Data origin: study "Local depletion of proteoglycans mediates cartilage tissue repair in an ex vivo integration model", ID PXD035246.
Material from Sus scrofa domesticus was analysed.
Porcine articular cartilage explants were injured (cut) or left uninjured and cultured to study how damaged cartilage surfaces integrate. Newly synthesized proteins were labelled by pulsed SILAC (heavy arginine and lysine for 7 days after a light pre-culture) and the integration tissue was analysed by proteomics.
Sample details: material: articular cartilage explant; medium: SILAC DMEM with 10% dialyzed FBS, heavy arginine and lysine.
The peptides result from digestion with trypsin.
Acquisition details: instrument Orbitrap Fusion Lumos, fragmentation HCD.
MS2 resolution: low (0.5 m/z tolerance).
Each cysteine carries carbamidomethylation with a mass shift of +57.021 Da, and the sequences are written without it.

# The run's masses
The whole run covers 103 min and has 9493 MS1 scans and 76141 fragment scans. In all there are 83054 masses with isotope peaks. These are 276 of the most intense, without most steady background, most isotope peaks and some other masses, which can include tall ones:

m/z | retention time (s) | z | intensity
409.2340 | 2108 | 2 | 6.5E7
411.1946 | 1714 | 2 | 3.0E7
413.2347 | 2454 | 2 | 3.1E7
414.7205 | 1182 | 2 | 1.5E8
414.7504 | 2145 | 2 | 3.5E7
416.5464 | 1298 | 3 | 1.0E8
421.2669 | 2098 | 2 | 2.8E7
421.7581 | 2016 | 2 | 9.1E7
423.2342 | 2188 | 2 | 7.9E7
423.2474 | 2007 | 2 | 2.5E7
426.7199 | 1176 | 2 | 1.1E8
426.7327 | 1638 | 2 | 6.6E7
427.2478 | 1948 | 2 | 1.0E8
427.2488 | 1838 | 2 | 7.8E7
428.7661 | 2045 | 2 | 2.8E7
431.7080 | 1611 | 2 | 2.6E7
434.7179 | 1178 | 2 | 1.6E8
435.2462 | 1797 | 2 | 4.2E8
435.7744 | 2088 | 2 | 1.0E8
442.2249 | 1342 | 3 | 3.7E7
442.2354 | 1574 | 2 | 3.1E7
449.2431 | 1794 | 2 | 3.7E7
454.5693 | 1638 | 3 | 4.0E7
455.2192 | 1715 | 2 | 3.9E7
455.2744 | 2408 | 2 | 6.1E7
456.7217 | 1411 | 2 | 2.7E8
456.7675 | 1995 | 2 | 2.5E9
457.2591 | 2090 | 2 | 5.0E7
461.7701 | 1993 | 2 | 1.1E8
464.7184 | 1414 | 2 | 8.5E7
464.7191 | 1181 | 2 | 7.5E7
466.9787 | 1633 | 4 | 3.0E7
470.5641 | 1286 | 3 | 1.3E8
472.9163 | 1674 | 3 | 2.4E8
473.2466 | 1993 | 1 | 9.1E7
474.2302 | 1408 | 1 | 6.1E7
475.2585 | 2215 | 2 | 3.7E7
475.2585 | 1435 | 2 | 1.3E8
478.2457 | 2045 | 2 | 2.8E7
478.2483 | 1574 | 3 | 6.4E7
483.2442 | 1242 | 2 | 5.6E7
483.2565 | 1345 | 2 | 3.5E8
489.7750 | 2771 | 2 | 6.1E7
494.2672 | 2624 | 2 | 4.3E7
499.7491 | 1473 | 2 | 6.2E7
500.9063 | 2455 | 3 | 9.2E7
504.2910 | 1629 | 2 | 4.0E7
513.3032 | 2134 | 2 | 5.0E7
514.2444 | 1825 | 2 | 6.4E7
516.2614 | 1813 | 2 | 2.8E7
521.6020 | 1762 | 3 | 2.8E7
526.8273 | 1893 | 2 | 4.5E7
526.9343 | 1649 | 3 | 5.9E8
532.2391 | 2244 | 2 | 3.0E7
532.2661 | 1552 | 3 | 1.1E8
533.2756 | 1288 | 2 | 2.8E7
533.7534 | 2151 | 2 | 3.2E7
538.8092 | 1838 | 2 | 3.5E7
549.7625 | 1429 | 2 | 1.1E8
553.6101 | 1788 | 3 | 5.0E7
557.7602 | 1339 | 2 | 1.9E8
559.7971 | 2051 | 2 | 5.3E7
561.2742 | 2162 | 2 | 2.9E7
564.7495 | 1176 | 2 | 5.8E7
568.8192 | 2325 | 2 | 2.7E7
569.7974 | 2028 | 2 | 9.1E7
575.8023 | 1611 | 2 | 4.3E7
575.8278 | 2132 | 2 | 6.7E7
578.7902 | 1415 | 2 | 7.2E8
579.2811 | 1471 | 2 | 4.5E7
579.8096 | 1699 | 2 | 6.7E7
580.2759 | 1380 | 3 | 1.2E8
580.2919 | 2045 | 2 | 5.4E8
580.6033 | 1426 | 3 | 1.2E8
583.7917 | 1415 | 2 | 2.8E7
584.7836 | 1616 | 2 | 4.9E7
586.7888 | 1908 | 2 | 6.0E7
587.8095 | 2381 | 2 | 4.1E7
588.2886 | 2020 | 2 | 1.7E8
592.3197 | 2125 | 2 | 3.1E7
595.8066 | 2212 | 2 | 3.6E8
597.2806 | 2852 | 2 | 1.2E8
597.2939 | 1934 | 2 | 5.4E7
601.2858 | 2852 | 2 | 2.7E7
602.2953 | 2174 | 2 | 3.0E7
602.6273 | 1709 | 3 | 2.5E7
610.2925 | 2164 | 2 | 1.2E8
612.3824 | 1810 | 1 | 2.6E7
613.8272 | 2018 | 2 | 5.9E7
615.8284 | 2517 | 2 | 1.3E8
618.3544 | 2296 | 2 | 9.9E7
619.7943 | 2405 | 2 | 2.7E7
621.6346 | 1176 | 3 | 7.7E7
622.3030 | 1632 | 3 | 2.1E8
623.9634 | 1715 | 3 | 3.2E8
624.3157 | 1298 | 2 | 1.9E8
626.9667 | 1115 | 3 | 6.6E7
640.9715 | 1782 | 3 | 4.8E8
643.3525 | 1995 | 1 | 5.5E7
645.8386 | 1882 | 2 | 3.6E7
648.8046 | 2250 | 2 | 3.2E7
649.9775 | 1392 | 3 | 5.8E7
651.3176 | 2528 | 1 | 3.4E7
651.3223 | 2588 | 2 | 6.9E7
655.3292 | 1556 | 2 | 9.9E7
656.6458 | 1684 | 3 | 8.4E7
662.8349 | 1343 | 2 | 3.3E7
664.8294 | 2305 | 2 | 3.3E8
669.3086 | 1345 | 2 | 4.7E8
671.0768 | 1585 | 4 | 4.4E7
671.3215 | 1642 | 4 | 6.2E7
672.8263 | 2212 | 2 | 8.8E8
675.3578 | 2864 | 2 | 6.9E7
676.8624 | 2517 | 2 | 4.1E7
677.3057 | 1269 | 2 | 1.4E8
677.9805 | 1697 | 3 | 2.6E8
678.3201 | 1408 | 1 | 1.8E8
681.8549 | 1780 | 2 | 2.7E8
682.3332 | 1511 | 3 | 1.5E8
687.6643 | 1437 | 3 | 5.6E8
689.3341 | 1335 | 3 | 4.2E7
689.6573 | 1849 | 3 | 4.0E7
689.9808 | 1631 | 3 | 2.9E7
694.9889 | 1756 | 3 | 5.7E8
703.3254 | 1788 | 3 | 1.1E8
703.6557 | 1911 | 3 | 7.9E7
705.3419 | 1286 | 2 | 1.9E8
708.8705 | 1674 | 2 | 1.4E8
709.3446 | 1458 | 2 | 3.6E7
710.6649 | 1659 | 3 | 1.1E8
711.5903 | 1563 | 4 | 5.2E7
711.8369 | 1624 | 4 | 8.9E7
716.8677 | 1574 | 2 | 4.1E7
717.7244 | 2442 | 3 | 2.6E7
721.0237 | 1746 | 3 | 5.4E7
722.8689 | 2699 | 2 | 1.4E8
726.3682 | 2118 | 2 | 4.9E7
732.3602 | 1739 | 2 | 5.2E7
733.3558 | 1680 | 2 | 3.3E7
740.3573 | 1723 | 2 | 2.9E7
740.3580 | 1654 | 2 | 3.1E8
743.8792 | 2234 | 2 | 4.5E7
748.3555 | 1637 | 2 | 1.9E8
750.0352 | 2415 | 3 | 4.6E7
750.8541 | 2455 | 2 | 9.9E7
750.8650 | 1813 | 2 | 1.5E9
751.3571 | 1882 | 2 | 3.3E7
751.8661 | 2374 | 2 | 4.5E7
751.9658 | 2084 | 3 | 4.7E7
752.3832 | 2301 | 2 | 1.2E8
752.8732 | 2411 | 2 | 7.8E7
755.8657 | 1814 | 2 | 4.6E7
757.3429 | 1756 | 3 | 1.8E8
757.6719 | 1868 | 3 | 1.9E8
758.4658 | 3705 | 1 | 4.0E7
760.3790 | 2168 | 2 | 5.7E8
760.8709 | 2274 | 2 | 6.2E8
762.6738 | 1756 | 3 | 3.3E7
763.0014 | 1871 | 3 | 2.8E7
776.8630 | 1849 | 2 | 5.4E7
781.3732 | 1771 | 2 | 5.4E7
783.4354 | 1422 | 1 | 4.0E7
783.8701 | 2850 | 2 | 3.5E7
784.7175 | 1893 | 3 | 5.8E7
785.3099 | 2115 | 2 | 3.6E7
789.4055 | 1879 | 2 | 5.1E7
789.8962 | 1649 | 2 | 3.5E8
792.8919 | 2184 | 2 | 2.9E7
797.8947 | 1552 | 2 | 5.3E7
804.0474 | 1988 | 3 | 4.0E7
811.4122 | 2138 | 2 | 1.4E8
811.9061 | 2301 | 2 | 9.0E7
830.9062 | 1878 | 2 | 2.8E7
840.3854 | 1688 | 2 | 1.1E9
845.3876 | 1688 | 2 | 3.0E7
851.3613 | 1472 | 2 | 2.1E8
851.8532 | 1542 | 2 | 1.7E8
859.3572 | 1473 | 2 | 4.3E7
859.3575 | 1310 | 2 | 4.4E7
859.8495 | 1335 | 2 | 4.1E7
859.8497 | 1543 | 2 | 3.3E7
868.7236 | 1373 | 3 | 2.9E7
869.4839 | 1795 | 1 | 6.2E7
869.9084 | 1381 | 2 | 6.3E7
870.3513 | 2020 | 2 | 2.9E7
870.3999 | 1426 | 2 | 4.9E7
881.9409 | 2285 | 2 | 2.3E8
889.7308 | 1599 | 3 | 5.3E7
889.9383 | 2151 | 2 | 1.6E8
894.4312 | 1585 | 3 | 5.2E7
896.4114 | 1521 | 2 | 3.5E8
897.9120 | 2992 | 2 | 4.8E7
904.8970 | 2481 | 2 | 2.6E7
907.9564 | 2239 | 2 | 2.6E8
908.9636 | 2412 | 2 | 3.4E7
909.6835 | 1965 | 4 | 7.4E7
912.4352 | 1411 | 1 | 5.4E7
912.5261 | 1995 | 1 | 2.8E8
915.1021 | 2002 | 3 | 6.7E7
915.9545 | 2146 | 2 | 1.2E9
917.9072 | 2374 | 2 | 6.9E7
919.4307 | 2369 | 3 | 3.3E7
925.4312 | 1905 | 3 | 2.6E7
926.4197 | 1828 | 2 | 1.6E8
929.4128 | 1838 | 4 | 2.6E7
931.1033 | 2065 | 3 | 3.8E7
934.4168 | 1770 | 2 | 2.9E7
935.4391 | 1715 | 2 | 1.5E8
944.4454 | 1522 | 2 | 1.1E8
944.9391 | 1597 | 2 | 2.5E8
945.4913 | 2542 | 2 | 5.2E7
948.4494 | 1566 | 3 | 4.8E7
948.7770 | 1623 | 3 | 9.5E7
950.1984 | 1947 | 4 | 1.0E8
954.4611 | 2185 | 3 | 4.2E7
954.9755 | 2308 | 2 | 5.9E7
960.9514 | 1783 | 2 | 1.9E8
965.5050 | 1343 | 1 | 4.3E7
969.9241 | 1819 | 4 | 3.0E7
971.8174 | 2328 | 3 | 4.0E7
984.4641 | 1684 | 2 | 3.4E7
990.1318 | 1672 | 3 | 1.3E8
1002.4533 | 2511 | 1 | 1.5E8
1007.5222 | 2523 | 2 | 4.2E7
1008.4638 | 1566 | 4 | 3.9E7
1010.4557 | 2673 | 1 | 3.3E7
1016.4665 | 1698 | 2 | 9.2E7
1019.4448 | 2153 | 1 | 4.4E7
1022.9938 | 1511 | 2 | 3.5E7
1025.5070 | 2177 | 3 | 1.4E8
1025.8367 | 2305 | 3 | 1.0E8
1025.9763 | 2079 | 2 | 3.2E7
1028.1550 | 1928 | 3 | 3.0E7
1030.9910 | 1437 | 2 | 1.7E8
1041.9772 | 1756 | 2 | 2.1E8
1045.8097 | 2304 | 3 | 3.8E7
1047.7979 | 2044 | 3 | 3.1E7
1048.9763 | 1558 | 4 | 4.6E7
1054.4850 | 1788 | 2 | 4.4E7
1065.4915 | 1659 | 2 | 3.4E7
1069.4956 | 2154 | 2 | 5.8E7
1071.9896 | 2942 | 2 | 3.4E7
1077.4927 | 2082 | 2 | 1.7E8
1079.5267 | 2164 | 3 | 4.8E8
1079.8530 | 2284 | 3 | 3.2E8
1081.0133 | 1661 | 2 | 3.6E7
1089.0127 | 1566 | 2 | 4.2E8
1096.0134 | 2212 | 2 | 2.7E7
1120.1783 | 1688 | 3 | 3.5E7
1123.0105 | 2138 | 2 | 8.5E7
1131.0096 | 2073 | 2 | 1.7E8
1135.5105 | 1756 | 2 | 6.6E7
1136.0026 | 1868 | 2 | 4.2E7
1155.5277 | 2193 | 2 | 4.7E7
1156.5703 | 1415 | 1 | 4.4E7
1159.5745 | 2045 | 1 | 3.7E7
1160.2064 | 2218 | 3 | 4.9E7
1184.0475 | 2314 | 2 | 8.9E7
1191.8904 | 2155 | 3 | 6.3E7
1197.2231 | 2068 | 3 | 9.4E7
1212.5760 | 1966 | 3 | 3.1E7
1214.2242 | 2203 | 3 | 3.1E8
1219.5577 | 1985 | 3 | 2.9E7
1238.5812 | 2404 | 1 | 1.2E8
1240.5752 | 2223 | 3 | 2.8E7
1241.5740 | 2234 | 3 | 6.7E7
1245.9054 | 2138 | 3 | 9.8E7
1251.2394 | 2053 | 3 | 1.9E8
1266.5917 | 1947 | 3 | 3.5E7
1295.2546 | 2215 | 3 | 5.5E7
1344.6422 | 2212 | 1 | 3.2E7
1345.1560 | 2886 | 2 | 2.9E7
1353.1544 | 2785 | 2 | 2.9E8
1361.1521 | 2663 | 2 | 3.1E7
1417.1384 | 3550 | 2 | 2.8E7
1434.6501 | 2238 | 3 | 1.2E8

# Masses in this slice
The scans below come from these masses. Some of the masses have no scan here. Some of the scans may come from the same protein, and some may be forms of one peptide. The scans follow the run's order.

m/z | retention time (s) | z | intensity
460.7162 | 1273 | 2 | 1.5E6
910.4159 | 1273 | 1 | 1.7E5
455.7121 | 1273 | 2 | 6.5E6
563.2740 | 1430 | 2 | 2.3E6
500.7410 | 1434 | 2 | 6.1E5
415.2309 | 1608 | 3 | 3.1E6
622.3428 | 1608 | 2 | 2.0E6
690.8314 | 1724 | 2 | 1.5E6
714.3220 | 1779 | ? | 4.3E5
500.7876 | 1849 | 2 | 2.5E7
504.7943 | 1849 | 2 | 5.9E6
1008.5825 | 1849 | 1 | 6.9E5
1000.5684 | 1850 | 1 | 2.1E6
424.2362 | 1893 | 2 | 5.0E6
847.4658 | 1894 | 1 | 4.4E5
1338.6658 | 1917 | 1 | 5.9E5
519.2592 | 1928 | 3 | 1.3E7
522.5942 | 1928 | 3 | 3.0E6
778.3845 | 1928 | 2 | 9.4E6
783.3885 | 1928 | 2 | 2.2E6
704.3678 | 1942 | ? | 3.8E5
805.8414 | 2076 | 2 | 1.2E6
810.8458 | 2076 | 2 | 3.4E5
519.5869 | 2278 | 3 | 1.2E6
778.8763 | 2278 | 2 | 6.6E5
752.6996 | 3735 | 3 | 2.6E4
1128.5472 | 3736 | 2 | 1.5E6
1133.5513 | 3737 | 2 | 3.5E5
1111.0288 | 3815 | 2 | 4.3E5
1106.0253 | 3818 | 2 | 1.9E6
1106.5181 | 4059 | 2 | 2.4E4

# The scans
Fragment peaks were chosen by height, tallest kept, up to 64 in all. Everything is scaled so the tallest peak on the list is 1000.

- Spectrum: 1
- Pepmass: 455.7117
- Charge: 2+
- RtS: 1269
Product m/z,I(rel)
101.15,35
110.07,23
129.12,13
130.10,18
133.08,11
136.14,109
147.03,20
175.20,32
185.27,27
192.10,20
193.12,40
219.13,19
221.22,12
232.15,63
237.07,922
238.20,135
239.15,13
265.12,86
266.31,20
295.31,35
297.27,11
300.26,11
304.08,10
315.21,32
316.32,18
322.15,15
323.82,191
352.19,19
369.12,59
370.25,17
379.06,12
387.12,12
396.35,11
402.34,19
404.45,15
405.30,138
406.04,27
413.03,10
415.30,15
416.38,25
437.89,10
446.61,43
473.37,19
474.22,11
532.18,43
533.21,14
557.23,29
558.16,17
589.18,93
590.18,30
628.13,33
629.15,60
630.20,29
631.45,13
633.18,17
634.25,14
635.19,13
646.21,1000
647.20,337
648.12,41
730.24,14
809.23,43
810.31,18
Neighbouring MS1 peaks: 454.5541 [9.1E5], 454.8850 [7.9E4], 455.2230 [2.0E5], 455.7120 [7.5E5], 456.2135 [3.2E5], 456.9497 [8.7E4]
Marked peaks:
y(1) +R	175.20
y(2) +G	232.15
y(3) +H	369.12
y(4) +Y	532.18
y(5) +G	589.18
y(5)(2+)	295.31
y(6) +G	646.21
y(6)(2+)	323.82
y(7) +Y	809.23
y(7)(2+)	405.30
b(2) +TY	265.12
y(6)-17	629.15
a(2)	237.07
precursor-18(2+)	446.61
immonium H	110.07
immonium Y	136.14
y(3) 13C	370.25
y(4) 13C	533.21
y(5) 13C	590.18
y(6)-17 13C	630.20
y(6) 13C	647.20
y(7) 13C	810.31
Best match: TYGGYHGR (0.99)

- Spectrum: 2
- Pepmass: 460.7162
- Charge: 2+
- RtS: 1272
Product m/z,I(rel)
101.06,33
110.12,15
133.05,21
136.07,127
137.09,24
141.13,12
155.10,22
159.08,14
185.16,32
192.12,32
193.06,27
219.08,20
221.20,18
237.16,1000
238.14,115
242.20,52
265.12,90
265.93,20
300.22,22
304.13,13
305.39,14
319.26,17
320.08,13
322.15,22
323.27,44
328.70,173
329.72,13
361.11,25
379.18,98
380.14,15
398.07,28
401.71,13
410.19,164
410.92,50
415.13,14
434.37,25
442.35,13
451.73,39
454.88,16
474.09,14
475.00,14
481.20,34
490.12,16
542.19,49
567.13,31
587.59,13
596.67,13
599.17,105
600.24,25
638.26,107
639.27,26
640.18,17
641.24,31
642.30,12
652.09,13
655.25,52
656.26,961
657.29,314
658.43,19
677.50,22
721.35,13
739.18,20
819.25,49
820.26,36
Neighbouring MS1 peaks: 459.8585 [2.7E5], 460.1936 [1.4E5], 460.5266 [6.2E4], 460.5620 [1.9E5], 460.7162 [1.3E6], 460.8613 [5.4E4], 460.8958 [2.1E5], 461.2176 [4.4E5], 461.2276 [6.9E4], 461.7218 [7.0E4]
Relative to scan 1, the neutral mass is about 10.01 Da heavier. Recurring here: scan 1's b(2). Moved by the same mass, divided by the ion's charge: scan 1's y(1) to 185.16, y(2) to 242.20, y(5) to 599.17, y(5)(2+) to 300.22, y(6) to 656.26.
Marked peaks:
y(1) +R[Label:13C(6)15N(4)]	185.16
y(2) +G	242.20
y(5) +GYH	599.17
y(5)(2+)	300.22
y(6) +G	656.26
y(6)(2+)	328.70
y(7) +Y	819.25
y(7)(2+)	410.19
b(2) +TY	265.12
b(3) +G	322.15
y(6)-18	638.26
a(2)	237.16
y(3) or b(4)	379.18
precursor-18(2+)	451.73
immonium Y	136.07
y(5) 13C	600.24
y(6) 13C	657.29
Best match: TYGGYHGR[Label:13C(6)15N(4)] (0.99)

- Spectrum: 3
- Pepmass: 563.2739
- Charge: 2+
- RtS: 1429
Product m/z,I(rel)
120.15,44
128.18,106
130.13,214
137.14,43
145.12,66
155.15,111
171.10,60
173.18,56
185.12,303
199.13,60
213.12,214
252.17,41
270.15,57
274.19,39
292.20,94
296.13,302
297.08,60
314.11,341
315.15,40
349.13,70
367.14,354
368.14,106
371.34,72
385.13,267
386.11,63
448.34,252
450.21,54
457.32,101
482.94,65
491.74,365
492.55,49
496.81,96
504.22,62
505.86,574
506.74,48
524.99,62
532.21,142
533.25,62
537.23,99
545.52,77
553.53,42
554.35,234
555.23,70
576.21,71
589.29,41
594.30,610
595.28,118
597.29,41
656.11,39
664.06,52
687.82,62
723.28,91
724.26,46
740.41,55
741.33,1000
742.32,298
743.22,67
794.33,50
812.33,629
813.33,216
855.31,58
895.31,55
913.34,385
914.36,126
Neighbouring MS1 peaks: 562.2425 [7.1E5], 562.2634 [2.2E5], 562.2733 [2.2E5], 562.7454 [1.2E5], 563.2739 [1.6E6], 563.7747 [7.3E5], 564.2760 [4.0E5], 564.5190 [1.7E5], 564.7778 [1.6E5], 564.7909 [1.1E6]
Marked peaks:
y(1) +K[Label:13C(6)15N(2)]	155.15
y(2) +H	292.20
y(4) +GT	450.21
y(5) +S	537.23
y(6) +G	594.30
y(7) +F	741.33
y(7)(2+)	371.34
y(8) +A	812.33
y(9) +T	913.34
y(9)(2+)	457.32
y(10)(2+) +P	505.86
b(2) +DP	213.12
b(3) +T	314.11
b(4) +A	385.13
b(5) +F	532.21
b(6) +G	589.29
y(1)-18	137.14
y(2)-18	274.19
y(6)-18	576.21
y(7)-18	723.28
y(8)-18	794.33
y(9)-18(2+)	448.34
y(10)-18(2+)	496.81
b(3)-18	296.13
b(4)-18	367.14
a(2)	185.12
a(5)	504.22
precursor-18(2+)	554.35
immonium F	120.15
b(4)-18 13C	368.14
b(4) 13C	386.11
b(5) 13C	533.25
y(6) 13C	595.28
y(7) 13C	742.32
y(8) 13C	813.33
y(9) 13C	914.36
Best match: DPTAFGSGTHK[Label:13C(6)15N(2)] (0.98)

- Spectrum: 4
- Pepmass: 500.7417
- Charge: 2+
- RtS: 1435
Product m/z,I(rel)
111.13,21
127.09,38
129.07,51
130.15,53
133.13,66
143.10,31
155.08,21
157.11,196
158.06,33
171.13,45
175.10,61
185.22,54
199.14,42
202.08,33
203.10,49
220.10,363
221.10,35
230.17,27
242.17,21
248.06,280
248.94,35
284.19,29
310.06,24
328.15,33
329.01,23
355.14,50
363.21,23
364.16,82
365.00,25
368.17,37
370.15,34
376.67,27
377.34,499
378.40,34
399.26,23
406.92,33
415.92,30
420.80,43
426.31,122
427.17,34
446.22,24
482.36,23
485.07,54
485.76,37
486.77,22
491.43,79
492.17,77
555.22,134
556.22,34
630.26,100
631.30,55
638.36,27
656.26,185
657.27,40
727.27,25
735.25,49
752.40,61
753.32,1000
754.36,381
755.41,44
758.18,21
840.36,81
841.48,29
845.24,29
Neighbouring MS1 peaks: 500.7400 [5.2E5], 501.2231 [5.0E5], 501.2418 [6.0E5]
Marked peaks:
y(2) +VR[Label:13C(6)15N(4)]	284.19
y(3) +A	355.14
y(4) +A	426.31
y(5) +E	555.22
y(6) +T	656.26
y(7) +P	753.32
y(7)(2+)	377.34
y(8) +S	840.36
b(2) +CS	248.06
b(4) +PT	446.22
y(6)-18	638.36
a(2)	220.10
y(4) 13C	427.17
y(5) 13C	556.22
y(6) 13C	657.27
y(7) 13C	754.36
y(8) 13C	841.48
Best match: CSPTEAAVR[Label:13C(6)15N(4)] (0.99)

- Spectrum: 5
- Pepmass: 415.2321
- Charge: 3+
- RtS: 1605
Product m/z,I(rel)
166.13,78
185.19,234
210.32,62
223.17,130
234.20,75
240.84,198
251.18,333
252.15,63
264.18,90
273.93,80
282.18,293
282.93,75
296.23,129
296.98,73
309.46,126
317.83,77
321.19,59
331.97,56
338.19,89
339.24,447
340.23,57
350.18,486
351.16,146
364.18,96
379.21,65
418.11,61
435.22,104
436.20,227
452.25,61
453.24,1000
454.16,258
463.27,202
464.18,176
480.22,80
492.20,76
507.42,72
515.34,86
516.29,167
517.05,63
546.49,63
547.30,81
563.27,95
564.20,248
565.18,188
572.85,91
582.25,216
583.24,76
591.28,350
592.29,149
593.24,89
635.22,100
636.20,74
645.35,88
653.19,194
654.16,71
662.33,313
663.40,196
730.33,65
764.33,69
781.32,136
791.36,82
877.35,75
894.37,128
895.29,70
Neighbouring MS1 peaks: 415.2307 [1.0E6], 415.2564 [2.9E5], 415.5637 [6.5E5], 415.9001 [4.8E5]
Marked peaks:
y(1) +R[Label:13C(6)15N(4)]	185.19
y(2) +P	282.18
y(3) +G	339.24
y(4) +N	453.24
y(5) +E	582.25
y(6) +A	653.19
y(7) +Q	781.32
y(8) +I	894.37
y(9)(2+) +H	516.29
y(10)(2+) +I	572.85
b(3) +VIH	350.18
b(4) +I	463.27
b(5) +Q	591.28
b(5)(2+)	296.23
b(6) +A	662.33
b(7) +E	791.36
y(2)-18	264.18
y(3)-18	321.19
y(4)-18	435.22
y(4)-17	436.20
y(7)-17	764.33
b(6)-17	645.35
b(3) 13C	351.16
y(4) 13C	454.16
y(5) 13C	583.24
b(5) 13C	592.29
y(6) 13C	654.16
y(8) 13C	895.29
Best match: VIHIQAENGPR[Label:13C(6)15N(4)] (0.99)

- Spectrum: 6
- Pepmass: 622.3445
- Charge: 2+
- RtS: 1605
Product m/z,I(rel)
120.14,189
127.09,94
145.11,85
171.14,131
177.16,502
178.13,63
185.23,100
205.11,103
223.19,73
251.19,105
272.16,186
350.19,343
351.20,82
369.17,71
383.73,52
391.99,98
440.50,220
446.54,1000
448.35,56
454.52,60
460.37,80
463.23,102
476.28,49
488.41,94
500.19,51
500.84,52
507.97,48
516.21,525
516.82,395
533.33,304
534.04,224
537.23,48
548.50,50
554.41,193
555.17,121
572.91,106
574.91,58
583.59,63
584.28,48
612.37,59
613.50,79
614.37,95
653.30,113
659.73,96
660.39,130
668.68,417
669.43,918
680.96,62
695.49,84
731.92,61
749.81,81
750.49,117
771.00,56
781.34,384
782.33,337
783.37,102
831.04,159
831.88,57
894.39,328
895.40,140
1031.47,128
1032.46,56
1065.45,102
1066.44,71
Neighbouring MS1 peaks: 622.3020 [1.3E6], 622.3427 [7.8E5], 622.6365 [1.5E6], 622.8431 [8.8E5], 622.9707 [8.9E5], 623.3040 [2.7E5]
Same neutral mass as scan 5, at another charge and at about the same time. Shared peaks include that scan's b(3), b(4), y(6), y(7), y(8), y(9)(2+) and y(10)(2+).
Marked peaks:
y(6)	653.30
y(7) +Q	781.34
y(8) +I	894.39
y(9) +H	1031.47
y(9)(2+)	516.21
y(10)(2+) +I	572.91
b(3) +VIH	350.19
b(4) +I	463.23
y(1) or a(2)	185.23
precursor-18(2+)	613.50
b(3) 13C	351.20
y(8) 13C	895.40
y(9) 13C	1032.46
Best match: VIHIQAENGPR[Label:13C(6)15N(4)] (0.99)

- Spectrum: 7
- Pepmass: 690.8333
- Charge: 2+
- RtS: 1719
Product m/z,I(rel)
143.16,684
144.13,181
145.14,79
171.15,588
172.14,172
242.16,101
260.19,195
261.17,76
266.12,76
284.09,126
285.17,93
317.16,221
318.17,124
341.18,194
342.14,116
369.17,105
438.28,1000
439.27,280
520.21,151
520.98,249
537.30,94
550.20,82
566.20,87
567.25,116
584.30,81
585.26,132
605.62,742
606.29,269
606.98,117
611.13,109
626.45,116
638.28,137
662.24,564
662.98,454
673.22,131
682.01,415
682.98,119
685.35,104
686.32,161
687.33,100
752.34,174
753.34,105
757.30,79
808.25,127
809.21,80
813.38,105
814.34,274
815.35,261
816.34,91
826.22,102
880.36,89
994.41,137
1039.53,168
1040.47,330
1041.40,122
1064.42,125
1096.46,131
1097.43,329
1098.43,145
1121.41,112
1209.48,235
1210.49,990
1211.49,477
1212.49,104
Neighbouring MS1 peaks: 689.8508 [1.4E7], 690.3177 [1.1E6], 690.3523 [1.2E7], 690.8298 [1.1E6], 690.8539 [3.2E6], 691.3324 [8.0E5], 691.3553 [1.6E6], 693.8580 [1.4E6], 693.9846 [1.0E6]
Marked peaks:
y(2) +VR[Label:13C(6)15N(4)]	284.09
y(3) +G	341.18
y(4) +P	438.28
y(5) +V	537.30
y(6) +T	638.28
y(7) +N	752.34
y(8) +Q	880.36
y(10) +GG	994.41
y(12)(2+) +PC	626.45
b(10)	1040.47
b(11) +G	1097.43
y(2)-18	266.12
b(3)-18	369.17
b(6)-18	611.13
b(8)-18	826.22
precursor-18(2+)	682.01
y(4) 13C	439.27
y(7) 13C	753.34
b(10) 13C	1041.40
b(11) 13C	1098.43
Best match: EPCGGQNTVPGVR[Label:13C(6)15N(4)] (0.99)

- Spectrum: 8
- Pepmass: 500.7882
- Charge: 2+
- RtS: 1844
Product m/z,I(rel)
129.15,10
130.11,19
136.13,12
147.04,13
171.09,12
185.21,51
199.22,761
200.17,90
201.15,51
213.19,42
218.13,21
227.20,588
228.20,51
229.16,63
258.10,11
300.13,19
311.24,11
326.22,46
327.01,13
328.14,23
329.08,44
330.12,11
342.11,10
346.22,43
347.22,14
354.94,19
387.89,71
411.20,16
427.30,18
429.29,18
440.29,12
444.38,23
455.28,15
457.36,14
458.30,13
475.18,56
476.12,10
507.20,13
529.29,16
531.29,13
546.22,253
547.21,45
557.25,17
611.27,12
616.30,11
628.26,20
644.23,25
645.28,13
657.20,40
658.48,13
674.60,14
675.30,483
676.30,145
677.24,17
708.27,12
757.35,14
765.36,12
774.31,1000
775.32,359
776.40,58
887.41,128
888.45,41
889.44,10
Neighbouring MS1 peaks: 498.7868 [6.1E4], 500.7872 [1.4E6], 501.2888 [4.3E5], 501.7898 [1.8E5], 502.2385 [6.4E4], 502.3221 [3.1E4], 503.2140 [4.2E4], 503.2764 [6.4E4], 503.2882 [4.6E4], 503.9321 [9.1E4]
Marked peaks:
y(2) +AK	218.13
y(3) +Q	346.22
y(4) +E	475.18
y(5) +A	546.22
y(6) +E	675.30
y(7) +V	774.31
y(7)(2+)	387.89
y(8) +L	887.41
y(8)(2+)	444.38
b(2) +LL	227.20
b(3) +V	326.22
y(3)-18	328.14
y(4)-18(2+)	229.16
y(6)-18	657.20
a(2)	199.22
y(4) 13C	476.12
y(5) 13C	547.21
y(6) 13C	676.30
y(7) 13C	775.32
y(8) 13C	888.45
Best match: LLVEAEQAK (0.99)

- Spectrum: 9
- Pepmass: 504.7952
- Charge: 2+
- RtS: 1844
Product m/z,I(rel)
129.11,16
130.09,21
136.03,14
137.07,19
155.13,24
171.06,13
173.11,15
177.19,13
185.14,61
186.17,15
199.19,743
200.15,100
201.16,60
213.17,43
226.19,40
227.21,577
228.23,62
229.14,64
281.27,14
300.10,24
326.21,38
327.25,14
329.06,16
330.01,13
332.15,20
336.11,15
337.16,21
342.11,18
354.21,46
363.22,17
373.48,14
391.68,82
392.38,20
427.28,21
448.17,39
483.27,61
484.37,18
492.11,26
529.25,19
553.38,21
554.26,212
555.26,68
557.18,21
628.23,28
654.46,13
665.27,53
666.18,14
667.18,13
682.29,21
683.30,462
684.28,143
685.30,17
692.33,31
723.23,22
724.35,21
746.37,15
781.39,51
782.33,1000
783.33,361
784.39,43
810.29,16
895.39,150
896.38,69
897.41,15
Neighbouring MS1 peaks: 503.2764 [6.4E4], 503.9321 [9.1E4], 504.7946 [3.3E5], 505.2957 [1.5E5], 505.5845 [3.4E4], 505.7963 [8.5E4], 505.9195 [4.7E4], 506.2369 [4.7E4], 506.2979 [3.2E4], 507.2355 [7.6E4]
Compared with scan 8, this peptide measures about 8.01 Da heavier. The peaks in common include that scan's b(2) and b(3). Moved by the same mass: scan 8's y(2) to 226.19, y(3) to 354.21, y(4) to 483.27, y(5) to 554.26, y(6) to 683.30.
Marked peaks:
y(1) +K[Label:13C(6)15N(2)]	155.13
y(2) +A	226.19
y(3) +Q	354.21
y(4) +E	483.27
y(5) +A	554.26
y(6) +E	683.30
y(7) +V	782.33
y(7)(2+)	391.68
y(8) +L	895.39
y(8)(2+)	448.17
b(2) +LL	227.21
b(3) +V	326.21
y(3)-17	337.16
y(6)-18	665.27
a(2)	199.19
a(4)	427.28
y(4) 13C	484.37
y(5) 13C	555.26
y(6)-18 13C	666.18
y(6) 13C	684.28
y(8) 13C	896.38
Best match: LLVEAEQAK[Label:13C(6)15N(2)] (0.99)

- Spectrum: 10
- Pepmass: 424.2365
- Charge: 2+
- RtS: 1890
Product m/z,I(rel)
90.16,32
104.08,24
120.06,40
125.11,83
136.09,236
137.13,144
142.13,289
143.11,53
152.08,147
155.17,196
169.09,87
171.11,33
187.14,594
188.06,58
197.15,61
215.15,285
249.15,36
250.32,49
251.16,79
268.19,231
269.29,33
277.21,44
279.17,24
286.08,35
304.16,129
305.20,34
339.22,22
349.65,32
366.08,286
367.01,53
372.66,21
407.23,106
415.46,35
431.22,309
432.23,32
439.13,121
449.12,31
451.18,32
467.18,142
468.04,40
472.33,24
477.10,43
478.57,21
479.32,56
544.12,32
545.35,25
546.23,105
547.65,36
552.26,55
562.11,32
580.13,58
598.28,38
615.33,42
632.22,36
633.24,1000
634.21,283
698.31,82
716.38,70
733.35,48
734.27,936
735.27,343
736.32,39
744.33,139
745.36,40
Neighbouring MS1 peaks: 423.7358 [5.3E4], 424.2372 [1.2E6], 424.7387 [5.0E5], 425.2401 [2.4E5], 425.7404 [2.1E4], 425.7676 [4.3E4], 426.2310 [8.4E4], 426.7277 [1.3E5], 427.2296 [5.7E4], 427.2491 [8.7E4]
Marked peaks:
y(1) +K[Label:13C(6)15N(2)]	155.17
y(2) +L	268.19
y(3) +Y	431.22
y(4) +D	546.23
y(5) +S	633.24
y(6) +T	734.27
b(2) +LT	215.15
b(5) +SDY	580.13
y(2)-17	251.16
y(5)-18	615.33
y(6)-18	716.38
b(2)-18	197.15
b(5)-18	562.11
a(2)	187.14
a(5)	552.26
immonium Y	136.09
y(3) 13C	432.23
y(5) 13C	634.21
y(6) 13C	735.27
Best match: LTSDYLK[Label:13C(6)15N(2)] (0.99)

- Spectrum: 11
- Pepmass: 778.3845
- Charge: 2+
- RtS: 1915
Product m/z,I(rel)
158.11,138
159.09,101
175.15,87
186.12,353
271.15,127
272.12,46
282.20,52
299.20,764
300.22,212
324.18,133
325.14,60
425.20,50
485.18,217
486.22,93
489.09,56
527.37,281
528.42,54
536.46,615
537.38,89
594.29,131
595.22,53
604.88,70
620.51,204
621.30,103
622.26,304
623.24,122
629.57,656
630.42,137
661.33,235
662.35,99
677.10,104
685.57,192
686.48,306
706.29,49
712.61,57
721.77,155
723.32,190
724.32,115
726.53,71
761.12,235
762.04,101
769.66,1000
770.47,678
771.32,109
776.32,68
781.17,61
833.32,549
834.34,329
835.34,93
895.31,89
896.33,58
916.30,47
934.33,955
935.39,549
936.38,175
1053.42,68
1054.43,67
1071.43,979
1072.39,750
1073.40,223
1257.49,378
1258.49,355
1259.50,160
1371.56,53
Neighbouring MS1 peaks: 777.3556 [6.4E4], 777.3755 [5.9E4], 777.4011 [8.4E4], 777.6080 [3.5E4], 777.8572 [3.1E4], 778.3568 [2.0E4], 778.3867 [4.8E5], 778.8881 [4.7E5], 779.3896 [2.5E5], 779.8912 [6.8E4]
Marked peaks:
y(1) +R	175.15
y(4) +SQV	489.09
y(6) +TA	661.33
y(7) +D	776.32
y(8) +G	833.32
y(9) +T	934.33
y(10) +H	1071.43
y(10)(2+)	536.46
y(11) +W	1257.49
y(11)(2+)	629.57
y(13)(2+) +AL	721.77
b(2) +NA	186.12
b(3) +L	299.20
b(4) +W	485.18
b(5) +H	622.26
b(6) +T	723.32
b(8) +GD	895.31
y(9)-18	916.30
y(10)-18	1053.42
y(10)-18(2+)	527.37
b(3)-17	282.20
b(6)-17	706.29
a(3)	271.15
a(5)	594.29
a(2) or y(1)-17	158.11
precursor-18(2+)	769.66
immonium W	159.09
b(4) 13C	486.22
b(5) 13C	623.24
y(6) 13C	662.35
b(6) 13C	724.32
y(8) 13C	834.34
b(8) 13C	896.33
y(9) 13C	935.39
y(10) 13C	1072.39
y(11) 13C	1258.49
Best match: NALWHTGDTASQVR (0.99)

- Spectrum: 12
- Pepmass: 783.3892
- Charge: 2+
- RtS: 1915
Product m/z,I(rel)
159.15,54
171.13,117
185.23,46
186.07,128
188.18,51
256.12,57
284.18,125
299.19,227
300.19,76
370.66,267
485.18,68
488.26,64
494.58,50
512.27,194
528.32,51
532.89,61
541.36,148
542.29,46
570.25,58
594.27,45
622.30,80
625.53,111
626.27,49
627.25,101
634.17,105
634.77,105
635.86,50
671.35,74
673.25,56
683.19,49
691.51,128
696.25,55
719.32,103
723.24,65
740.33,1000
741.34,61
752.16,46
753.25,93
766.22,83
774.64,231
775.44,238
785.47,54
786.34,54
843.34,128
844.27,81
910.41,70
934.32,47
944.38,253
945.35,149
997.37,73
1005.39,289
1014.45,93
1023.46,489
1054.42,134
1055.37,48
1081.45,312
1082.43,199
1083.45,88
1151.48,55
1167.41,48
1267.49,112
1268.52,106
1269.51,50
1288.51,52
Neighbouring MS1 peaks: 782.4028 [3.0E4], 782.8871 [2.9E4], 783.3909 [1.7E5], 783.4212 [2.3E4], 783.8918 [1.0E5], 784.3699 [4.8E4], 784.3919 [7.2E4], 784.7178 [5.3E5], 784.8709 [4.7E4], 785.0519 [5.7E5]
Compared with scan 11, the neutral mass is about 10.01 Da heavier. The peaks in common include that scan's b(2), b(3), b(4), b(5) and b(6). Shifted by that mass: that scan's y(1) to 185.23, y(6) to 671.35, y(8) to 843.34, y(9) to 944.38, y(10) to 1081.45.
Marked peaks:
y(1) +R[Label:13C(6)15N(4)]	185.23
y(2) +V	284.18
y(5) +ASQ	570.25
y(6) +T	671.35
y(8) +GD	843.34
y(9) +T	944.38
y(10) +H	1081.45
y(10)(2+)	541.36
y(11) +W	1267.49
y(11)(2+)	634.17
b(2) +NA	186.07
b(3) +L	299.19
b(4) +W	485.18
b(5) +H	622.30
b(6) +T	723.24
a(5)	594.27
precursor-18(2+)	774.64
immonium W	159.15
y(8) 13C	844.27
y(9) 13C	945.35
y(10) 13C	1082.43
y(11) 13C	1268.52
Best match: NALWHTGDTASQVR[Label:13C(6)15N(4)] (0.99)

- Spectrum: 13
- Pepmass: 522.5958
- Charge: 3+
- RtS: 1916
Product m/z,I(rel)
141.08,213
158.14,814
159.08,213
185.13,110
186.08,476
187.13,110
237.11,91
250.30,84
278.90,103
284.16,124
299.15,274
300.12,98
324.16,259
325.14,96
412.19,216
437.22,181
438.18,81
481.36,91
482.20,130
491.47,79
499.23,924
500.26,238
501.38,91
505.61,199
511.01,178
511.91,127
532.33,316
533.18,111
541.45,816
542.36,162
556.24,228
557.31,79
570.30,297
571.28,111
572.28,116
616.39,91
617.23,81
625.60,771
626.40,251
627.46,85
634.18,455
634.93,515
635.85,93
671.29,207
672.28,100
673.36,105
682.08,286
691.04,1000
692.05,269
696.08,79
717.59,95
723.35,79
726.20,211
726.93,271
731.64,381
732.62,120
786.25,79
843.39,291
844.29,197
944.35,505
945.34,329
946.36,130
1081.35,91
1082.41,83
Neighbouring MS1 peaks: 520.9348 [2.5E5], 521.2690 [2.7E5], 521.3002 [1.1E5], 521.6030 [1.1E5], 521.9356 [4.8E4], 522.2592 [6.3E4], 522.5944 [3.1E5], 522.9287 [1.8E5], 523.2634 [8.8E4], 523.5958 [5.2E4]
The same neutral mass as scan 12, at another charge and at about the same time. Shared peaks include scan 12's y(2), y(5), y(6), y(8), y(9), y(10), y(10)(2+) and y(11)(2+).
Marked peaks:
y(1) +R[Label:13C(6)15N(4)]	185.13
y(2) +V	284.16
y(3) +Q	412.19
y(4) +S	499.23
y(4)(2+)	250.30
y(5) +A	570.30
y(6) +T	671.29
y(7) +D	786.25
y(8) +G	843.39
y(9) +T	944.35
y(10) +H	1081.35
y(10)(2+)	541.45
y(11)(2+) +W	634.18
y(12)(2+) +L	691.04
y(13)(2+) +A	726.20
b(2) +NA	186.08
b(3) +L	299.15
b(6) +WHT	723.35
y(4)-17	482.20
y(10)-18(2+)	532.33
a(2)	158.14
immonium W	159.08
y(4) 13C	500.26
y(5) 13C	571.28
y(6) 13C	672.28
y(8) 13C	844.29
y(9) 13C	945.34
Best match: NALWHTGDTASQVR[Label:13C(6)15N(4)] (0.99)

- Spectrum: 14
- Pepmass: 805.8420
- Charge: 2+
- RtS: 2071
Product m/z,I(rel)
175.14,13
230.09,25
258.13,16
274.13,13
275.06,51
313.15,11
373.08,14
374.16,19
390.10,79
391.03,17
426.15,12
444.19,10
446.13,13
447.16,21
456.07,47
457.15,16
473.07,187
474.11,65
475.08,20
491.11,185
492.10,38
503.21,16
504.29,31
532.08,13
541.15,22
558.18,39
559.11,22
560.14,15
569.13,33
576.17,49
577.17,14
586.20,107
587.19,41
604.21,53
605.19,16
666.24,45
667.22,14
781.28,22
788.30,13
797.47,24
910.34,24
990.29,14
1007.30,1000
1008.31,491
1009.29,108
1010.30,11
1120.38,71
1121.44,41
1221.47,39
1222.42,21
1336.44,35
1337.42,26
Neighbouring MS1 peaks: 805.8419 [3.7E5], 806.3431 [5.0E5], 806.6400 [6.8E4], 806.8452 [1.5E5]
Marked peaks:
y(3) +AQR	374.16
y(4) +E	503.21
y(5) +Y	666.24
y(6) +D	781.28
y(7) +E	910.34
y(8) +P	1007.30
y(8)(2+)	504.29
y(9) +I	1120.38
y(10) +T	1221.47
y(11) +D	1336.44
b(2) +CN	275.06
b(3) +D	390.10
b(4) +T	491.11
b(5) +I	604.21
b(4)-18	473.07
b(5)-18	586.20
a(5)	576.17
b(3) 13C	391.03
b(4) 13C	492.10
b(5) 13C	605.19
y(5) 13C	667.22
y(8) 13C	1008.31
y(9) 13C	1121.44
y(10) 13C	1222.42
y(11) 13C	1337.42
Best match: CNDTIPEDYEAQR (0.99)

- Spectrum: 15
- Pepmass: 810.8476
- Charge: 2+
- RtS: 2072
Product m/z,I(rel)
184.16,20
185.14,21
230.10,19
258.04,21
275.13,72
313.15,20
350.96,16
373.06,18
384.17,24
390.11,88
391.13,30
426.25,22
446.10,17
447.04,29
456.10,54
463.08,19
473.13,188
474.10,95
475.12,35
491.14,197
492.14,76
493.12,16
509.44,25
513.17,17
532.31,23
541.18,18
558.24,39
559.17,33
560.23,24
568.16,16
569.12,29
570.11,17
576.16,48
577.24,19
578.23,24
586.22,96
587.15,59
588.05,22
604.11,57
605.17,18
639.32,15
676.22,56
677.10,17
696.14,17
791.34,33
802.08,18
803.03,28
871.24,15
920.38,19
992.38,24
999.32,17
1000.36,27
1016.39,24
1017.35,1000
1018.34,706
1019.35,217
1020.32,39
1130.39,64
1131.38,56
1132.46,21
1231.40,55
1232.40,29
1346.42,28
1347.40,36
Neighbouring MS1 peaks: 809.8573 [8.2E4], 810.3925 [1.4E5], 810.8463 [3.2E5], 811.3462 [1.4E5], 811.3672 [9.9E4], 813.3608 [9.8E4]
Relative to scan 14, this peptide measures about 10.01 Da heavier. The peaks in common include that scan's b(2), b(3), b(4) and b(5). Shifted by that mass: that scan's y(3) to 384.17, y(4) to 513.17, y(5) to 676.22, y(6) to 791.34, y(8) to 1017.35.
Marked peaks:
y(1) +R[Label:13C(6)15N(4)]	185.14
y(3) +AQ	384.17
y(4) +E	513.17
y(5) +Y	676.22
y(6) +D	791.34
y(8) +PE	1017.35
y(9) +I	1130.39
y(10) +T	1231.40
y(11) +D	1346.42
b(2) +CN	275.13
b(3) +D	390.11
b(4) +T	491.14
b(5) +I	604.11
y(8)-17	1000.36
b(2)-17	258.04
b(4)-18	473.13
b(5)-18	586.22
a(5)	576.16
b(3) 13C	391.13
b(4) 13C	492.14
b(5) 13C	605.17
y(5) 13C	677.10
y(8) 13C	1018.34
y(9) 13C	1131.38
y(10) 13C	1232.40
Best match: CNDTIPEDYEAQR[Label:13C(6)15N(4)] (0.99)

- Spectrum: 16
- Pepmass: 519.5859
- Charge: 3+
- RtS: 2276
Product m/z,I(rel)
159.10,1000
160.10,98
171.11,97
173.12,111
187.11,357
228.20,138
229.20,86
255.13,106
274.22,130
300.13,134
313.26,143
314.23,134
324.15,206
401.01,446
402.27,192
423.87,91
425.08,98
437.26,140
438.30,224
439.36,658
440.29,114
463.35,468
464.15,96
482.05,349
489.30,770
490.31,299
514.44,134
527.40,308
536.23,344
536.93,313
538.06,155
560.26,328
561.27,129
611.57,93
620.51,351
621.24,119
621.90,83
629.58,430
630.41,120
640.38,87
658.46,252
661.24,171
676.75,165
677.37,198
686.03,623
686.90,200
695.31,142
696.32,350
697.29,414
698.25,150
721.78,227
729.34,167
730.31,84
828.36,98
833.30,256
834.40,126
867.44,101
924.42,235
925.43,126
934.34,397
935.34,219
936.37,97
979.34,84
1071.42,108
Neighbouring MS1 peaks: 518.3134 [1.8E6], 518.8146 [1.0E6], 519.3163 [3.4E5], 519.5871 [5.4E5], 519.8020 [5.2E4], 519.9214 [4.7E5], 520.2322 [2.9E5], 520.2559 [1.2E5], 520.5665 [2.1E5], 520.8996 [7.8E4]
Against scan 11, this peptide measures about 0.98 Da heavier. Recurring here: scan 11's y(4), y(6), y(8), y(9), y(10), y(10)(2+), y(11)(2+) and y(13)(2+).
Marked peaks:
y(2) +VR	274.22
y(3) +Q	402.27
y(4) +S	489.30
y(5) +A	560.26
y(6) +T	661.24
y(8) +GD	833.30
y(9) +T	934.34
y(10) +H	1071.42
y(10)(2+)	536.23
y(11)(2+) +W	629.58
y(12)(2+) +L	686.03
y(13)(2+) +A	721.78
b(2) +N[Deamidated]A	187.11
b(3) +L	300.13
b(9)-18	979.34
immonium W	159.10
y(4) 13C	490.31
y(5) 13C	561.27
y(8) 13C	834.40
y(9) 13C	935.34
Best match: N[Deamidated]ALWHTGDTASQVR (0.90)

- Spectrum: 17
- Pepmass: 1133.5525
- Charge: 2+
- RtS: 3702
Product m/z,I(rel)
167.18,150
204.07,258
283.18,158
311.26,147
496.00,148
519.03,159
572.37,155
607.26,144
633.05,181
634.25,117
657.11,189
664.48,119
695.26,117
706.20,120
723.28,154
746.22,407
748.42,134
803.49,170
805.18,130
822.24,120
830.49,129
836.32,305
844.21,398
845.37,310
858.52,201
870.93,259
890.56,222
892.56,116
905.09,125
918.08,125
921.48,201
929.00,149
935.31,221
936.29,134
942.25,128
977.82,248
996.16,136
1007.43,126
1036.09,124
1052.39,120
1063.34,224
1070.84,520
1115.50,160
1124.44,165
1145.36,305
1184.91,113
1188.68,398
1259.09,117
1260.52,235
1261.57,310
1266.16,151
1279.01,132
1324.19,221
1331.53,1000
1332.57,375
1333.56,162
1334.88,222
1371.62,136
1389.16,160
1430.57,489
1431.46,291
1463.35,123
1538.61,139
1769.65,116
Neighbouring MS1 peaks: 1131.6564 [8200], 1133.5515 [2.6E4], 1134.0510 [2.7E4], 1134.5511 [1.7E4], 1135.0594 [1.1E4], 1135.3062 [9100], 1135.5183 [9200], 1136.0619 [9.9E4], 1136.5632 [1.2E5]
Marked peaks:
y(5)	633.05
y(6) +L	746.22
y(10)	1145.36
y(11) +D	1260.52
y(12) +A	1331.53
y(13) +V	1430.57
y(16) +PEL	1769.65
b(6)	723.28
b(7) +L	836.32
b(8) +V	935.31
a(6)	695.26
precursor-18(2+)	1124.44
b(8) 13C	936.29
y(12) 13C	1332.57
y(13) 13C	1431.46
Best match: FYEGPELVADSNVVLDTTMR[Label:13C(6)15N(4)] (0.99)

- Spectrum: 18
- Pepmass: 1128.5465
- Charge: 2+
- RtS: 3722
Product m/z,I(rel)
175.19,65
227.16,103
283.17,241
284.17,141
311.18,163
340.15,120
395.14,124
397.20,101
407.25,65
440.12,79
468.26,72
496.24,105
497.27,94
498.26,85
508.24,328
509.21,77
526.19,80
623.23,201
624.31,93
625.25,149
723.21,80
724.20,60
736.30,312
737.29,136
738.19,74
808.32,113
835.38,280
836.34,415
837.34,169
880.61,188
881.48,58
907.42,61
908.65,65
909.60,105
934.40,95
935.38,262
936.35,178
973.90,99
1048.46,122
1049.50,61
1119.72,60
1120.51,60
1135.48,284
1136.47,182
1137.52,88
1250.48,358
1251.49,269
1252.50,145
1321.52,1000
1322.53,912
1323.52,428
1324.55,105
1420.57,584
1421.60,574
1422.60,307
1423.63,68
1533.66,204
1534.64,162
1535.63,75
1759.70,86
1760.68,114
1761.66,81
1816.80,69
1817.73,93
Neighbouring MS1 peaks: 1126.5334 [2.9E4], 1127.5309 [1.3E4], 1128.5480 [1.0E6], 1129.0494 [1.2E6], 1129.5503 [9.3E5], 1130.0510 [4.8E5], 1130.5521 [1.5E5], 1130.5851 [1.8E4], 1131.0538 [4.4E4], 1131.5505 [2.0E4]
Relative to scan 17, the neutral mass is about 10.01 Da lighter. Shared peaks include scan 17's b(6), b(7) and b(8). Shifted by that mass: that scan's y(5) to 623.23, y(6) to 736.30, y(10) to 1135.48, y(11) to 1250.48, y(12) to 1321.52.
Marked peaks:
y(1) +R	175.19
y(3) +TM	407.25
y(4) +T	508.24
y(5) +D	623.23
y(6) +L	736.30
y(7) +V	835.38
y(8) +V	934.40
y(9) +N	1048.46
y(10) +S	1135.48
y(11) +D	1250.48
y(12) +A	1321.52
y(13) +V	1420.57
y(14) +L	1533.66
y(16) +PE	1759.70
y(16)(2+)	880.61
y(17) +G	1816.80
y(18)(2+) +E	973.90
b(2) +FY	311.18
b(3) +E	440.12
b(6) +GPE	723.21
b(7) +L	836.34
b(8) +V	935.38
a(2)	283.17
a(7)	808.32
a(8)	907.42
precursor-18(2+)	1119.72
precursor-17(2+)	1120.51
y(4) 13C	509.21
y(5) 13C	624.31
y(6) 13C	737.29
b(7) 13C	837.34
b(8) 13C	936.35
y(9) 13C	1049.50
y(10) 13C	1136.47
y(11) 13C	1251.49
y(14) 13C	1534.64
y(16) 13C	1760.68
y(17) 13C	1817.73
Best match: FYEGPELVADSNVVLDTTMR (0.99)

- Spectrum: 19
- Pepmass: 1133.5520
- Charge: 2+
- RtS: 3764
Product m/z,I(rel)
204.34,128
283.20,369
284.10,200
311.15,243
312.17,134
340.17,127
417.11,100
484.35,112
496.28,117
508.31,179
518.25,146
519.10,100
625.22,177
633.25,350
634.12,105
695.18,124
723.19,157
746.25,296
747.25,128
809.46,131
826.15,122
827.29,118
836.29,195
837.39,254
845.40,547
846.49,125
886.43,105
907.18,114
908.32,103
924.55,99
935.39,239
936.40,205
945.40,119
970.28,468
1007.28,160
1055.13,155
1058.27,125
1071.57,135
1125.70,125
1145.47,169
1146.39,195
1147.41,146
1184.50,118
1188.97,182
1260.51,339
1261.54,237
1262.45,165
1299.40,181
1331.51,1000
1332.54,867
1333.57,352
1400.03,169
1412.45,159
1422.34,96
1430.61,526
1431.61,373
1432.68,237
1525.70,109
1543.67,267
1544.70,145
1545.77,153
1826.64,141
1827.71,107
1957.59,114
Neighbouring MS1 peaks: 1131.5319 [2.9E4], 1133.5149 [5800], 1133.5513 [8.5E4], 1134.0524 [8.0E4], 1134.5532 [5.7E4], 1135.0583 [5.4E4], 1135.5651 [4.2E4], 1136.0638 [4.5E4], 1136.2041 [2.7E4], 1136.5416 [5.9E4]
The same precursor as scan 17. The peaks in common include scan 17's b(7), b(8), y(5), y(6), y(10), y(11), y(12) and y(13).
Marked peaks:
y(3) +TMR[Label:13C(6)15N(4)]	417.11
y(4) +T	518.25
y(5) +D	633.25
y(6) +L	746.25
y(7) +V	845.40
y(10) +SNV	1145.47
y(11) +D	1260.51
y(12) +A	1331.51
y(13) +V	1430.61
y(14) +L	1543.67
b(2) +FY	311.15
b(6)	723.19
b(7) +L	836.29
b(8) +V	935.39
y(14)-18	1525.70
a(2)	283.20
a(6)	695.18
y(5) 13C	634.12
y(6) 13C	747.25
y(7) 13C	846.49
y(11) 13C	1261.54
y(12) 13C	1332.54
y(13) 13C	1431.61
y(14) 13C	1544.70
Best match: FYEGPELVADSNVVLDTTMR[Label:13C(6)15N(4)] (0.99)

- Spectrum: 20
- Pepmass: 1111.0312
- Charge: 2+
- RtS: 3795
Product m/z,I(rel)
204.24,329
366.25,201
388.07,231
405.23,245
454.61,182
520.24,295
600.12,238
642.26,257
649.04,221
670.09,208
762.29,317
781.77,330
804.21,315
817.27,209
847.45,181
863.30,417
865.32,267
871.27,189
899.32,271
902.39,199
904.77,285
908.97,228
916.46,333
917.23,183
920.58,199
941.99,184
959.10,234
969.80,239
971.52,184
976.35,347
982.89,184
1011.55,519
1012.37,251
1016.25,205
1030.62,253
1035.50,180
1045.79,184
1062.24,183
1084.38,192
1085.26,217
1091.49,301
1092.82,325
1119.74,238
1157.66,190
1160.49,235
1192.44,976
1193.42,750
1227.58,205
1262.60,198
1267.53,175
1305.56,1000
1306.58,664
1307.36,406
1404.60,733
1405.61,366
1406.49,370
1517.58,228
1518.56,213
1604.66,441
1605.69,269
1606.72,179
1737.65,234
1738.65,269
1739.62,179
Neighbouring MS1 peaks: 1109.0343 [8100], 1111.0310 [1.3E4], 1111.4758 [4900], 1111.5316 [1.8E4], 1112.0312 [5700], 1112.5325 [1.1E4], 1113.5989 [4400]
Marked peaks:
y(3) +YGR[Label:13C(6)15N(4)]	405.23
y(4) +D	520.24
y(5) +E	649.04
y(6) +L	762.29
y(7) +T	863.30
y(8) +L	976.35
y(9) +D	1091.49
y(10) +T	1192.44
y(11) +I	1305.56
y(12) +V	1404.60
y(13) +L	1517.58
y(14) +S	1604.66
b(9)	817.27
b(10) +V	916.46
y(3)-17	388.07
b(7)-17	600.12
b(10)-17	899.32
y(10) 13C	1193.42
y(11) 13C	1306.58
y(12) 13C	1405.61
y(13) 13C	1518.56
y(14) 13C	1605.69
Best match: GGSDNDASLVITDLTLEDYGR[Label:13C(6)15N(4)] (0.99)

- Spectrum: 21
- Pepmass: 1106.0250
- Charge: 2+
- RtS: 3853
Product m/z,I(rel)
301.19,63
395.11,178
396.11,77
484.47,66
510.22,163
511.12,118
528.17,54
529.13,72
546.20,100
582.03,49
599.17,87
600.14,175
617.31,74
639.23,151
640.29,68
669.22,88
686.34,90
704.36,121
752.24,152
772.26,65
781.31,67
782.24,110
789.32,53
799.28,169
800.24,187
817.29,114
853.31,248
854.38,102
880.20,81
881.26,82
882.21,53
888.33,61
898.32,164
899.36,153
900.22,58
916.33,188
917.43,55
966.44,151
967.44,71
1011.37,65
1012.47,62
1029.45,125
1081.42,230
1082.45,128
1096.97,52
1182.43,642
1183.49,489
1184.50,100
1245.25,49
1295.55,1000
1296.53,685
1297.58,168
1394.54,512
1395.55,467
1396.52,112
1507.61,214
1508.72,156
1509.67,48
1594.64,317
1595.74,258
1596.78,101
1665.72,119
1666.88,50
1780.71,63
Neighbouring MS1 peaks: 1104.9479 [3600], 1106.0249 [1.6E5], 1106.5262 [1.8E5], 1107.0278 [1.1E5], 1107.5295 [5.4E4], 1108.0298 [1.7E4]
Against scan 20, the neutral mass is about 10.01 Da lighter. Recurring here: scan 20's b(9) and b(10). Moved by the same mass: that scan's y(3) to 395.11, y(4) to 510.22, y(5) to 639.23, y(6) to 752.24, y(7) to 853.31.
Marked peaks:
y(3) +YGR	395.11
y(4) +D	510.22
y(5) +E	639.23
y(6) +L	752.24
y(7) +T	853.31
y(8) +L	966.44
y(9) +D	1081.42
y(10) +T	1182.43
y(11) +I	1295.55
y(12) +V	1394.54
y(13) +L	1507.61
y(14) +S	1594.64
y(15) +A	1665.72
y(16) +D	1780.71
b(6)	546.20
b(7) +A	617.31
b(9) +SL	817.29
b(10) +V	916.33
b(11) +I	1029.45
b(6)-18	528.17
b(6)-17	529.13
b(7)-18	599.17
b(7)-17	600.14
b(9)-18	799.28
b(9)-17	800.24
b(10)-18	898.32
b(11)-18	1011.37
a(10)	888.33
precursor-18(2+)	1096.97
y(5) 13C	640.29
y(7) 13C	854.38
b(10) 13C	917.43
y(8) 13C	967.44
y(9) 13C	1082.45
y(10) 13C	1183.49
y(11) 13C	1296.53
y(12) 13C	1395.55
y(13) 13C	1508.72
y(14) 13C	1595.74
y(15) 13C	1666.88
Best match: GGSDNDASLVITDLTLEDYGR (0.99)

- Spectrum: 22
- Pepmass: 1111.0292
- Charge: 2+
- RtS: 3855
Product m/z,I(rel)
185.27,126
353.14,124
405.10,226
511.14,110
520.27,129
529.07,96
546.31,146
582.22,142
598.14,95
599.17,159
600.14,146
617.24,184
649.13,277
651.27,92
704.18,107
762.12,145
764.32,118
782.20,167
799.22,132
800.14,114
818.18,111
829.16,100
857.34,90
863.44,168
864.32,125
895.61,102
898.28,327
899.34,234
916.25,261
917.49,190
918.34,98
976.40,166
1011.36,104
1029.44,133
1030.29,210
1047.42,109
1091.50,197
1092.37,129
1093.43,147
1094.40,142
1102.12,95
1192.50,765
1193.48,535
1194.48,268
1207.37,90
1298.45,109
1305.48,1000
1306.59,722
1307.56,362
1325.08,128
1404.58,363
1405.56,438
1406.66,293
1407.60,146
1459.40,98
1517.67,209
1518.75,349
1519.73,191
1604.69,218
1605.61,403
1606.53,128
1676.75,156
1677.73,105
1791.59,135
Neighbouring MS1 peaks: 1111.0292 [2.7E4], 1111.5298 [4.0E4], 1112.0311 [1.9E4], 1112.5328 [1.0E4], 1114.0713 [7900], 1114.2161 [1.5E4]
The same precursor as scan 20. The peaks in common include that scan's y(6), y(8), y(9), y(10), y(11), y(12), y(13) and y(14).
Marked peaks:
y(3) +YGR[Label:13C(6)15N(4)]	405.10
y(5) +ED	649.13
y(6) +L	762.12
y(8) +LT	976.40
y(9) +D	1091.50
y(10) +T	1192.50
y(11) +I	1305.48
y(12) +V	1404.58
y(13) +L	1517.67
y(14) +S	1604.69
b(8)	704.18
b(10) +LV	916.25
b(11) +I	1029.44
b(6)-17	529.07
b(7)-18	599.17
b(9)-18	799.22
b(10)-18	898.28
b(11)-18	1011.36
precursor-18(2+)	1102.12
b(10)-18 13C	899.34
y(9) 13C	1092.37
y(10) 13C	1193.48
y(11) 13C	1306.59
Best match: GGSDNDASLVITDLTLEDYGR[Label:13C(6)15N(4)] (0.99)

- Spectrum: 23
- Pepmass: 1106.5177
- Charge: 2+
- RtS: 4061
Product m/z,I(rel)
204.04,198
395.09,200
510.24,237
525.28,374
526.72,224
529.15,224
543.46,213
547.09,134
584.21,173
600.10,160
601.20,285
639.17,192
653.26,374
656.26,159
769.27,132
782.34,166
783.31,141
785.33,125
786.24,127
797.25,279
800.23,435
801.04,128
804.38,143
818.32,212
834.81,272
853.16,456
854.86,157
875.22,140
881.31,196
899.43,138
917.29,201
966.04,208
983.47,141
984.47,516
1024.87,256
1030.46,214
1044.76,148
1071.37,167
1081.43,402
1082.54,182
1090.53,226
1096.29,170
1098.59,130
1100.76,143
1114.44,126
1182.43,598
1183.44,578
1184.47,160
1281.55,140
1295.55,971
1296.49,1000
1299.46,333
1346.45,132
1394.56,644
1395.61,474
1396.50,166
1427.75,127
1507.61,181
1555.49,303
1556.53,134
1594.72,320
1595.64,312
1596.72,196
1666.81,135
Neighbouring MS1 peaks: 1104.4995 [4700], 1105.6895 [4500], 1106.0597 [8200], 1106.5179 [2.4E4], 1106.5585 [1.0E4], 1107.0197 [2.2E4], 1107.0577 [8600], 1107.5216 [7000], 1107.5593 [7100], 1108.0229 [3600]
Against scan 21, the neutral mass is about 0.99 Da heavier. The peaks in common include scan 21's y(5), y(7), y(9), y(10), y(11), y(12), y(13) and y(14).
Marked peaks:
y(3) +YGR	395.09
y(4) +D	510.24
y(5) +E	639.17
y(7) +TL	853.16
y(9) +DL	1081.43
y(10) +T	1182.43
y(11) +I	1295.55
y(12) +V	1394.56
y(13) +L	1507.61
y(14) +S	1594.72
b(6)	547.09
b(9) +ASL	818.32
b(10) +V	917.29
b(11) +I	1030.46
b(6)-18	529.15
b(7)-18	600.10
b(7)-17	601.20
b(9)-18	800.23
b(10)-18	899.43
b(12)-17	1114.44
b(9)-18 13C	801.04
y(9) 13C	1082.54
y(12) 13C	1395.61
y(14) 13C	1595.64
Best match: GGSDN[Deamidated]DASLVITDLTLEDYGR (0.90)

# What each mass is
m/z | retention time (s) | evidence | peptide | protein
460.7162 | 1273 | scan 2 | TYGGYHGR[Label:13C(6)15N(4)] | HAPLN1
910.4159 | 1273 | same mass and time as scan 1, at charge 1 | TYGGYHGR | HAPLN1
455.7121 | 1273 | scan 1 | TYGGYHGR | HAPLN1
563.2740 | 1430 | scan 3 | DPTAFGSGTHK[Label:13C(6)15N(2)] | HAPLN1
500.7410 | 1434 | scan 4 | CSPTEAAVR[Label:13C(6)15N(4)] | a variant or close relative of HAPLN1
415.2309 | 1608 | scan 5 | VIHIQAENGPR[Label:13C(6)15N(4)] | HAPLN1
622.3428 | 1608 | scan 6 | VIHIQAENGPR[Label:13C(6)15N(4)] | HAPLN1
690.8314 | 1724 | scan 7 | EPCGGQNTVPGVR[Label:13C(6)15N(4)] | HAPLN1
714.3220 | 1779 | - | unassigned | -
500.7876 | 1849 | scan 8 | LLVEAEQAK | HAPLN1
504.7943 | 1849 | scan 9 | LLVEAEQAK[Label:13C(6)15N(2)] | HAPLN1
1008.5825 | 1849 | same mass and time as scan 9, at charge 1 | LLVEAEQAK[Label:13C(6)15N(2)] | HAPLN1
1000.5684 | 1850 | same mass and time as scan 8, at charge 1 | LLVEAEQAK | HAPLN1
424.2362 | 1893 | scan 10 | LTSDYLK[Label:13C(6)15N(2)] | HAPLN1
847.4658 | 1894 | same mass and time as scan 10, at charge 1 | LTSDYLK[Label:13C(6)15N(2)] | HAPLN1
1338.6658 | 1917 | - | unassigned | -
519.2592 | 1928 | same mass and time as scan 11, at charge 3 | NALWHTGDTASQVR | COMP
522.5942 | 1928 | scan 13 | NALWHTGDTASQVR[Label:13C(6)15N(4)] | COMP
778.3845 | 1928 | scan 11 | NALWHTGDTASQVR | COMP
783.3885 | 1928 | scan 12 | NALWHTGDTASQVR[Label:13C(6)15N(4)] | COMP
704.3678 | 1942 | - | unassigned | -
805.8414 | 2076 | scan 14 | CNDTIPEDYEAQR | COMP
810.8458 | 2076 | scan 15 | CNDTIPEDYEAQR[Label:13C(6)15N(4)] | COMP
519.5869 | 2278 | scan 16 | N[Deamidated]ALWHTGDTASQVR | COMP
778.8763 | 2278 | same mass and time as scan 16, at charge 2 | N[Deamidated]ALWHTGDTASQVR | COMP
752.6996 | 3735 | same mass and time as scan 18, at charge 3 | FYEGPELVADSNVVLDTTMR | COMP
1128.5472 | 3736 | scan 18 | FYEGPELVADSNVVLDTTMR | COMP
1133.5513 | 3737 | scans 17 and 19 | FYEGPELVADSNVVLDTTMR[Label:13C(6)15N(4)] | COMP
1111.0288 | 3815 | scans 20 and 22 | GGSDNDASLVITDLTLEDYGR[Label:13C(6)15N(4)] | HAPLN1
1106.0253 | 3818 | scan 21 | GGSDNDASLVITDLTLEDYGR | HAPLN1
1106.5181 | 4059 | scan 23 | GGSDN[Deamidated]DASLVITDLTLEDYGR | HAPLN1

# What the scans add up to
- Scans 1, 2, 3, 4, 5, 6, 7, 8, 9, 10, 20, 21, 22 and 23: 8 peptides of Hyaluronan and proteoglycan link protein 1 (HAPLN1, P10859) or of its close relatives.
- Scans 11, 12, 13, 14, 15, 16, 17, 18 and 19: 3 peptides of Cartilage oligomeric matrix protein (COMP, A0A8D2BJ94). These scans cover residues 653-666, 700-719 and 742-754 of its 758 residues.